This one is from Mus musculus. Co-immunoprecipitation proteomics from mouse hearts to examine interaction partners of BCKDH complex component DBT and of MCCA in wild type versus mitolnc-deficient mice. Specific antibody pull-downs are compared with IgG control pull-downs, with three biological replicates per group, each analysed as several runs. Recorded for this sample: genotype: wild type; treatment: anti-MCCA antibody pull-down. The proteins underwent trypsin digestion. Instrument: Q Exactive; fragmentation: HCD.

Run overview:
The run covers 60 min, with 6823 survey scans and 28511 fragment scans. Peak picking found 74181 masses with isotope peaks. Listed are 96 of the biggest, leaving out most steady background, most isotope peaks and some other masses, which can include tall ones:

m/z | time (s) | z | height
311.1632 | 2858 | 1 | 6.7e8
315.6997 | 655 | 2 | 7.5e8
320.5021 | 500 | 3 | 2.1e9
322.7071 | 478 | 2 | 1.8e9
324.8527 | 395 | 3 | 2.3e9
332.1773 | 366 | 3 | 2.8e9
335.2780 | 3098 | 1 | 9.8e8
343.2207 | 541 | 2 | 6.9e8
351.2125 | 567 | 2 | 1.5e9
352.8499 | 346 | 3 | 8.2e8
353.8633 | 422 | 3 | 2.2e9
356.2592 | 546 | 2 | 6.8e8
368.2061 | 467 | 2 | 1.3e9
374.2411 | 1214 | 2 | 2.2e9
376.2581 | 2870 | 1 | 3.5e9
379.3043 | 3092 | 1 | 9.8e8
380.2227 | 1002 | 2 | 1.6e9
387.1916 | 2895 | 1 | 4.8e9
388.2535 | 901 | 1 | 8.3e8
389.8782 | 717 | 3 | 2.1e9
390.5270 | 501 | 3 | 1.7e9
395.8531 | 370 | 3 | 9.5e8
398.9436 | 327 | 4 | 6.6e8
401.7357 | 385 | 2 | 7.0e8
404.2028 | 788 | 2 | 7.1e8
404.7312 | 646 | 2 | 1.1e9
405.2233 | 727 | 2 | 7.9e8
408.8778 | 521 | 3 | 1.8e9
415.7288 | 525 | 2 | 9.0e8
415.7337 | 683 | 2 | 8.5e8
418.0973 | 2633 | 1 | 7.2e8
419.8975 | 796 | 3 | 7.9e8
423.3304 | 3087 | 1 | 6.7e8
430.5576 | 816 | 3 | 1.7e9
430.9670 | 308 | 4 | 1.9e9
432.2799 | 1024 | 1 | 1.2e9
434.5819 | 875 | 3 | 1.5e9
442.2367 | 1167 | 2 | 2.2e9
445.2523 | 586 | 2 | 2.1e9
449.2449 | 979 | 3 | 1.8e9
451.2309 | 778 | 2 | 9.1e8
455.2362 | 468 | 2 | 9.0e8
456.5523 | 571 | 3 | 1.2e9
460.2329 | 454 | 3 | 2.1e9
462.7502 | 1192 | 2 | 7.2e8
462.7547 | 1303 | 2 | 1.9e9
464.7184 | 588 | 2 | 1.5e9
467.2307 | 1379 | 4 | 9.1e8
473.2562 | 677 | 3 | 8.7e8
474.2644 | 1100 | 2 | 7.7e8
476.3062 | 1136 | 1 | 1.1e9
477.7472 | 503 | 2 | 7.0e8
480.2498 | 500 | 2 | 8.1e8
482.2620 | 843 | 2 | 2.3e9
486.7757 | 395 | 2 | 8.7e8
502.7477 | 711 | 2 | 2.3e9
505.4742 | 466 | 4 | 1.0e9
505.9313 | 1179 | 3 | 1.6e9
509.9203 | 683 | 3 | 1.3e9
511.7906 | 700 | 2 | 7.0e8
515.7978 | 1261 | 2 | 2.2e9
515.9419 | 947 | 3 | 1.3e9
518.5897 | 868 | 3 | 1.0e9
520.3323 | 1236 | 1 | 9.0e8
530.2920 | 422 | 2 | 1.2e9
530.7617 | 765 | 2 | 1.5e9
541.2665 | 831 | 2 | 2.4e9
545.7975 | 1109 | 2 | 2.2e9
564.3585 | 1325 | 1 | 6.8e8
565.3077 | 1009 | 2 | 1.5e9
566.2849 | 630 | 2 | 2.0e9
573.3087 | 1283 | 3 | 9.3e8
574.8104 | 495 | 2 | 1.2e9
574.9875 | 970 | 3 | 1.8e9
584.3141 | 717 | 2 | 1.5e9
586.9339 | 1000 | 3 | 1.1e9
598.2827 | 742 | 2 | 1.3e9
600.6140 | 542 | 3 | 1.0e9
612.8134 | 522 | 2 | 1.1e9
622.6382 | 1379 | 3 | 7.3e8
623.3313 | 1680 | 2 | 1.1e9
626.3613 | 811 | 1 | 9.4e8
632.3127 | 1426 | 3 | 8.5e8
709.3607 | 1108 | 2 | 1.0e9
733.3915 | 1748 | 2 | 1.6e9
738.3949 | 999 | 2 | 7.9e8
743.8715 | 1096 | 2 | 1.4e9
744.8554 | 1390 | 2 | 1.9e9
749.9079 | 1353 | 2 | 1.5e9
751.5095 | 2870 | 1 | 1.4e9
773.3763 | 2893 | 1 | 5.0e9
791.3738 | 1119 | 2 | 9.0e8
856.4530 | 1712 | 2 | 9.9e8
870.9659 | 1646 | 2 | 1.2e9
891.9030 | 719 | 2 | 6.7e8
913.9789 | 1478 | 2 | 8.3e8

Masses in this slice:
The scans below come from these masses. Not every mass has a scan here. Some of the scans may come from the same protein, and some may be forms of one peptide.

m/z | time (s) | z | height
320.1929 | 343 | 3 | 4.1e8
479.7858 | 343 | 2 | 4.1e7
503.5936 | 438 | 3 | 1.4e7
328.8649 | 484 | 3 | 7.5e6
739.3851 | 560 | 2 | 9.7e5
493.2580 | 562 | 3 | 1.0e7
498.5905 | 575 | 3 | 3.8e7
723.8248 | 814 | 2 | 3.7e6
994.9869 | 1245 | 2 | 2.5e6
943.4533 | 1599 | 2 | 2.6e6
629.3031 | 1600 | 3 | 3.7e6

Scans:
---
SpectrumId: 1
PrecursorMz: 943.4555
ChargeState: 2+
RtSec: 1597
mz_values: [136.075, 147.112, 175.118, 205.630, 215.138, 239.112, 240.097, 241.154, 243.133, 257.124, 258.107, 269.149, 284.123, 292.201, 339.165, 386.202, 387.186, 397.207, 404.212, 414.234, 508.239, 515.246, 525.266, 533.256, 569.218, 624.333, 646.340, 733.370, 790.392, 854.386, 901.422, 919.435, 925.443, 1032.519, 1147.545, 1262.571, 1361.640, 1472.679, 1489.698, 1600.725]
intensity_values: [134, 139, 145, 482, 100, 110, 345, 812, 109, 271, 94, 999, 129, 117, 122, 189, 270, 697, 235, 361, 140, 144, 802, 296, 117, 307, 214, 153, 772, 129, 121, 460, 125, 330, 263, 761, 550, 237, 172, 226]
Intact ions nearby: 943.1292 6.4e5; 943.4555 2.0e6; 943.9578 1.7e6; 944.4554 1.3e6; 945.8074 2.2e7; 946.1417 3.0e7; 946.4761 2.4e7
Interpreted peaks:
* 147.112 = y1
* 404.212 = y3
* 533.256 = y4
* 646.340 = y5
* 733.370 = y6
* 790.392 = y7
* 919.435 = y8
* 1032.519 = y9
* 1147.545 = y10
* 1262.571 = y11
* 1361.640 = y12
* 1489.698 = y13
* 269.149 = b2
* 397.207 = b3
* 525.266 = b4
* 624.333 = b5
* 854.386 = b7
* 386.202 = y3-18
* 387.186 = y3-17
* 515.246 = y4-18
* 901.422 = y8-18
* 1472.679 = y13-17
* 1600.725 = y14-17
* 508.239 = b4-17
* 241.154 = a2
* 215.138 = int. LE-28
* 240.097 = int. EQ-18
* 243.133 = int. LE
* 257.124 = int. QQ
* 258.107 = int. EQ
Best match: (+26)-LEQQVDDLEGSLEQEK
Reliability: good
Next best: none

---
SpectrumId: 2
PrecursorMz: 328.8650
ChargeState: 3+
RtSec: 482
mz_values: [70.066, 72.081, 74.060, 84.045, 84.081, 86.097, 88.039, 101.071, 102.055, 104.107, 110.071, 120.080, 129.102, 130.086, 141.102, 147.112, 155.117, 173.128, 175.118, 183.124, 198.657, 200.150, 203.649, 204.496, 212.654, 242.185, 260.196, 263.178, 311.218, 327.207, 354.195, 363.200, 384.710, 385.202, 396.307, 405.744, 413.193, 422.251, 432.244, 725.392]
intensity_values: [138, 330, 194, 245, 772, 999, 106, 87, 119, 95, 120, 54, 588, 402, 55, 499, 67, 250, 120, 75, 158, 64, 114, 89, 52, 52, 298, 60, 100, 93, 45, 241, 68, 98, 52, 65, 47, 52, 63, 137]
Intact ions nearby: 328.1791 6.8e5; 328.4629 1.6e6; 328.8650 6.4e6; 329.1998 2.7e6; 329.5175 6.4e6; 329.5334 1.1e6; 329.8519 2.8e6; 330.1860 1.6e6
Interpreted peaks:
* 147.112 = y1
* 74.060 = y1^2
* 260.196 = y2
* 432.244 = y4
* 183.124 = b1
* 311.218 = b2
* 212.654 = b3^2
* 725.392 = b6
* 363.200 = b6^2
* 129.102 = y1-18
* 130.086 = y1-17
* 242.185 = y2-18
* 203.649 = b3-18^2
* 354.195 = b6-18^2
* 396.307 = a3
* 84.045 = imm(E-18)
* 84.081 = imm(K-17)
* 86.097 = imm(L/I)
* 88.039 = imm(D)
* 102.055 = imm(E)
Best match: (+26)-RKLEGDLK
Reliability: good
Next best: none

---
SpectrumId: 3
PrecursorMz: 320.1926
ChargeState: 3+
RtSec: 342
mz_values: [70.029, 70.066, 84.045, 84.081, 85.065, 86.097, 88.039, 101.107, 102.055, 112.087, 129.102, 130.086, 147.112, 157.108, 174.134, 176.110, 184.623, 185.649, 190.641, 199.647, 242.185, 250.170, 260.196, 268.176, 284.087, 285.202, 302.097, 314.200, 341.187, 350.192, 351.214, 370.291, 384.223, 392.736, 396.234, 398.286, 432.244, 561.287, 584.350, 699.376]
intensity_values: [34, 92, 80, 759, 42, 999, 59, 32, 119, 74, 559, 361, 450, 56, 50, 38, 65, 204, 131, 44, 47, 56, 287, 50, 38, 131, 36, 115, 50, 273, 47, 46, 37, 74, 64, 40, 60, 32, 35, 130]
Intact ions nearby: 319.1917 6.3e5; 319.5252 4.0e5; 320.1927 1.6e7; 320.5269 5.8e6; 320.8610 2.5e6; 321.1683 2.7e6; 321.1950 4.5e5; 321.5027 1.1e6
Compared with scan 2, this peptide measures about 26.02 Da lighter. The peaks in common include scan 2's y1, y2 and y4. Shifted by that mass, divided by the ion's charge: scan 2's b2 to 285.202, b3^2 to 199.647, b6 to 699.376, b6^2 to 350.192.
Interpreted peaks:
* 147.112 = y1
* 260.196 = y2
* 432.244 = y4
* 561.287 = y5
* 285.202 = b2
* 398.286 = b3
* 199.647 = b3^2
* 584.350 = b5
* 699.376 = b6
* 350.192 = b6^2
* 129.102 = y1-18
* 130.086 = y1-17
* 242.185 = y2-18
* 268.176 = b2-17
* 190.641 = b3-18^2
* 341.187 = b6-18^2
* 370.291 = a3
* 284.087 = int. EGD-18
* 302.097 = int. EGD
* 84.045 = imm(E-18)
* 84.081 = imm(K-17)
* 86.097 = imm(L/I)
* 88.039 = imm(D)
* 101.107 = imm(K)
* 102.055 = imm(E)
* 112.087 = imm(R-17)
Best match: RKLEGDLK
Reliability: firm
Next best: none

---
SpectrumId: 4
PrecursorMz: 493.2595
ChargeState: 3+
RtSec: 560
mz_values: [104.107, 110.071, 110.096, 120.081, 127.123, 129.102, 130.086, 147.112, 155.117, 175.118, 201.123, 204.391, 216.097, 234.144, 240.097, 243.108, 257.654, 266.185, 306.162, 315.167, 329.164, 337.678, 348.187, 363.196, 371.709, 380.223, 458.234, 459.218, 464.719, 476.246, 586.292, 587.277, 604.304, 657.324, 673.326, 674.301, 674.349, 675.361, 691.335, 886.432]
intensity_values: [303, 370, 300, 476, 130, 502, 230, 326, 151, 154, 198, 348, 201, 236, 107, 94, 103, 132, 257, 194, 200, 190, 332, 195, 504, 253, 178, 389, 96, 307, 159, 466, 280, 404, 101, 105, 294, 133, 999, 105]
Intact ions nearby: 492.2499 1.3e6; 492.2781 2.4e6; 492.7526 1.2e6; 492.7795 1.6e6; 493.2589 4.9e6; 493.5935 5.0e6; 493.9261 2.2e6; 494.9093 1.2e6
Interpreted peaks:
* 147.112 = y1
* 234.144 = y2
* 348.187 = y3
* 476.246 = y4
* 604.304 = y5
* 691.335 = y6
* 155.117 = b1
* 674.349 = b5
* 337.678 = b5^2
* 129.102 = y1-18
* 130.086 = y1-17
* 458.234 = y4-18
* 459.218 = y4-17
* 586.292 = y5-18
* 587.277 = y5-17
* 673.326 = y6-18
* 266.185 = b2-17
* 657.324 = b5-17
* 329.164 = b5-17^2
* 127.123 = a1
* 201.123 = int. IS
* 216.097 = int. SQ
* 243.108 = int. QN
* 120.081 = imm(F)
Best match: (+26)-KKEFDISQQNSK
Reliability: good
Next best: none

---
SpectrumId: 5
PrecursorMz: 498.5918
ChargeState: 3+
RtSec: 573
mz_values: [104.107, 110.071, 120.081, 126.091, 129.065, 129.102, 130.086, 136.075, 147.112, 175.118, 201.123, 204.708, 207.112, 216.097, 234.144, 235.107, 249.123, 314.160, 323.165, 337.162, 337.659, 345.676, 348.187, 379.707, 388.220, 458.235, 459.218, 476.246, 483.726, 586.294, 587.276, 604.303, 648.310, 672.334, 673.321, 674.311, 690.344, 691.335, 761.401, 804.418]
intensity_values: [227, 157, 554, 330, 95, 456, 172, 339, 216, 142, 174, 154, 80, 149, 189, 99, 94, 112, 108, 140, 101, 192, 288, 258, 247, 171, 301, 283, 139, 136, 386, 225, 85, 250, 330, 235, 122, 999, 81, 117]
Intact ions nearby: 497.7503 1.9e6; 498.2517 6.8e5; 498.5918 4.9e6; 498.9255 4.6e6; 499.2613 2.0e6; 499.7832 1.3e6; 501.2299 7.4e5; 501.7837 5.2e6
Interpreted peaks:
* 147.112 = y1
* 234.144 = y2
* 348.187 = y3
* 476.246 = y4
* 604.303 = y5
* 691.335 = y6
* 804.418 = y7
* 690.344 = b5
* 345.676 = b5^2
* 129.102 = y1-18
* 130.086 = y1-17
* 458.235 = y4-18
* 459.218 = y4-17
* 586.294 = y5-18
* 587.276 = y5-17
* 674.311 = y6-17
* 337.659 = y6-17^2
* 672.334 = b5-18
* 673.321 = b5-17
* 337.162 = b5-17^2
* 201.123 = int. IS
* 216.097 = int. SQ
* 120.081 = imm(F)
Best match: (ac)-KKEFDISQQNSK
Reliability: tentative
Next best: K(ac)KEFDISQQNSK [speculative]; KK(ac)EFDISQQNSK [speculative]

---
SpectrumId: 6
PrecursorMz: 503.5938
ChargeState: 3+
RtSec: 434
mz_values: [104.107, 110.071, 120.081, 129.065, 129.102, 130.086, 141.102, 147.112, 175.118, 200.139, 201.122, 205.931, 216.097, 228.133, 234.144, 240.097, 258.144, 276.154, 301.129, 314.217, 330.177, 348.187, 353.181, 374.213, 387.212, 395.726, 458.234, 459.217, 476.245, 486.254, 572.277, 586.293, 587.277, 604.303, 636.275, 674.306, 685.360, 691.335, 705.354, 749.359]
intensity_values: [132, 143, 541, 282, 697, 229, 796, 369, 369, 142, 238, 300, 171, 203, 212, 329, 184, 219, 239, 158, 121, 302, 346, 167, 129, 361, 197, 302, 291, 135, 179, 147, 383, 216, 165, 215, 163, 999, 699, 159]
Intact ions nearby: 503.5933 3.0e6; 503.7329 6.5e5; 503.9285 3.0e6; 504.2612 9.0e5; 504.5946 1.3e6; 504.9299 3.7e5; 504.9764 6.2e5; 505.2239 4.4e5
Against scan 4, the neutral mass is about 31.00 Da heavier. The peaks in common include scan 4's y1, y2, y3, y4, y5 and y6. Shifted by that mass, divided by the ion's charge: that scan's b5 to 705.354, b5^2 to 353.181.
Interpreted peaks:
* 147.112 = y1
* 234.144 = y2
* 348.187 = y3
* 476.245 = y4
* 604.303 = y5
* 691.335 = y6
* 314.217 = b2
* 705.354 = b5
* 353.181 = b5^2
* 129.102 = y1-18
* 130.086 = y1-17
* 330.177 = y3-18
* 458.234 = y4-18
* 459.217 = y4-17
* 586.293 = y5-18
* 587.277 = y5-17
* 674.306 = y6-17
* 201.122 = int. IS
* 216.097 = int. SQ
* 120.081 = imm(F)
Best match: KK(cam)EFDISQQNSK
Reliability: tentative
Next best: K(cam)KEFDISQQNSK [speculative]

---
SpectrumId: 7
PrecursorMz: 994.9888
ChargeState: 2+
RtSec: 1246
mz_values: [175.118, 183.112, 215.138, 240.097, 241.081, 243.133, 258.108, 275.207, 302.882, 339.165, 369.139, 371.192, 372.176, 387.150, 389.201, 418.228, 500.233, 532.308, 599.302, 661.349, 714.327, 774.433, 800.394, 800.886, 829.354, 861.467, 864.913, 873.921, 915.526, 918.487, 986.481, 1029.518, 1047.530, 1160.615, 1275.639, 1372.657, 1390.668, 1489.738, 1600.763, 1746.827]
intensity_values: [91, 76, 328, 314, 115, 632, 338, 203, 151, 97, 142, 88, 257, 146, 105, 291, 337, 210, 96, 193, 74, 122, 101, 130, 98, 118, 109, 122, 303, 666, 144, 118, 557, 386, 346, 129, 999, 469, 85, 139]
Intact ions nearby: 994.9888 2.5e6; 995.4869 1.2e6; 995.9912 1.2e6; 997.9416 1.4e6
Interpreted peaks:
* 275.207 = y2
* 532.308 = y4
* 661.349 = y5
* 774.433 = y6
* 861.467 = y7
* 918.487 = y8
* 1047.530 = y9
* 1160.615 = y10
* 1275.639 = y11
* 1390.668 = y12
* 1489.738 = y13
* 1746.827 = y15
* 873.921 = y15^2
* 243.133 = b2
* 372.176 = b3
* 500.233 = b4
* 599.302 = b5
* 714.327 = b6
* 829.354 = b7
* 1029.518 = y9-18
* 1372.657 = y12-18
* 1600.763 = y14-17
* 800.394 = y14-18^2
* 800.886 = y14-17^2
* 864.913 = y15-18^2
* 215.138 = a2
* 258.108 = int. Q(deam)Q
* 369.139 = int. EQ(deam)Q-18
* 371.192 = int. LEQ
* 387.150 = int. EQ(deam)Q
Best match: LEQ(deam)QVDDLEGSLEQEKK
Reliability: fair
Next best: LEQQ(deam)VDDLEGSLEQEKK [speculative]

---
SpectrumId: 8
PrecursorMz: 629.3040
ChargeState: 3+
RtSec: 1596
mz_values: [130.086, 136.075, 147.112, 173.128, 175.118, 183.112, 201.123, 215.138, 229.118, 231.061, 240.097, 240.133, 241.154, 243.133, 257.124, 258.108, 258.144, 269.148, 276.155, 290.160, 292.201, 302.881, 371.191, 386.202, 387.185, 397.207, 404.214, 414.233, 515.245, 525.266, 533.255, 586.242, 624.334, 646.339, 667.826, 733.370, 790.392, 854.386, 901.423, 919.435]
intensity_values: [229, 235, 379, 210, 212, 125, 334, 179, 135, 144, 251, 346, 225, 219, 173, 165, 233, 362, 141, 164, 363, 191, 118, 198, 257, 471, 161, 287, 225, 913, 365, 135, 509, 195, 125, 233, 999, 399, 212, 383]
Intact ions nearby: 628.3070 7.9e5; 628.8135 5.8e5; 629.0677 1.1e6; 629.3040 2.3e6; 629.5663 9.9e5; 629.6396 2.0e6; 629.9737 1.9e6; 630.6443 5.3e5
Same neutral mass as scan 1, in a different charge state and at about the same time. Shared peaks include scan 1's b7, y1, y3, y4, y5, y6, y7 and y8.
Interpreted peaks:
* 147.112 = y1
* 276.155 = y2
* 404.214 = y3
* 533.255 = y4
* 646.339 = y5
* 733.370 = y6
* 790.392 = y7
* 919.435 = y8
* 269.148 = b2
* 397.207 = b3
* 525.266 = b4
* 624.334 = b5
* 854.386 = b7
* 130.086 = y1-17
* 258.144 = y2-18
* 386.202 = y3-18
* 387.185 = y3-17
* 515.245 = y4-18
* 901.423 = y8-18
* 241.154 = a2
* 173.128 = int. SL-28
* 183.112 = int. SL-18
* 201.123 = int. SL
* 215.138 = int. LE-28
* 229.118 = int. DL
* 231.061 = int. DD
* 240.097 = int. EQ-18
* 243.133 = int. LE
* 257.124 = int. QQ
* 258.108 = int. EQ
* 371.191 = int. LEQ
Best match: (+26)-LEQQVDDLEGSLEQEK
Reliability: good
Next best: none

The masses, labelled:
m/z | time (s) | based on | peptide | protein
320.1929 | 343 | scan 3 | RKLEGDLK | Myh6 (or a close relative)
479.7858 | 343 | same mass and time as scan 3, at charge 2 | RKLEGDLK | Myh6 (or a close relative)
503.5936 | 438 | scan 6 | KK(cam)EFDISQQNSK (uncertain) | Myh6, if the peptide is right
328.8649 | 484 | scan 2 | (+26)-RKLEGDLK | Myh6 (or a close relative)
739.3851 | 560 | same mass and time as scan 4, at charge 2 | (+26)-KKEFDISQQNSK | Myh6
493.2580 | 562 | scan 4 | (+26)-KKEFDISQQNSK | Myh6
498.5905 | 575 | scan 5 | (ac)-KKEFDISQQNSK (site uncertain) | Myh6
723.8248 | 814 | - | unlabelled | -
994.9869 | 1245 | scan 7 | LEQ(deam)QVDDLEGSLEQEKK (site uncertain) | Myh6 (or a close relative)
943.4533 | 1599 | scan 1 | (+26)-LEQQVDDLEGSLEQEK | Myh6 (or a close relative)
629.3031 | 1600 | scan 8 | (+26)-LEQQVDDLEGSLEQEK | Myh6 (or a close relative)

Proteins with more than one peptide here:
- Scans 1, 2, 3, 4, 5, 7 and 8: 4 peptides of Myosin-6 (Myh6, Q02566). These scans cover residues 1029-1045, 1055-1062 and 1084-1095 of its 1938 residues. 3 of the peptides could also come from a close relative. Scan 6 may belong here too.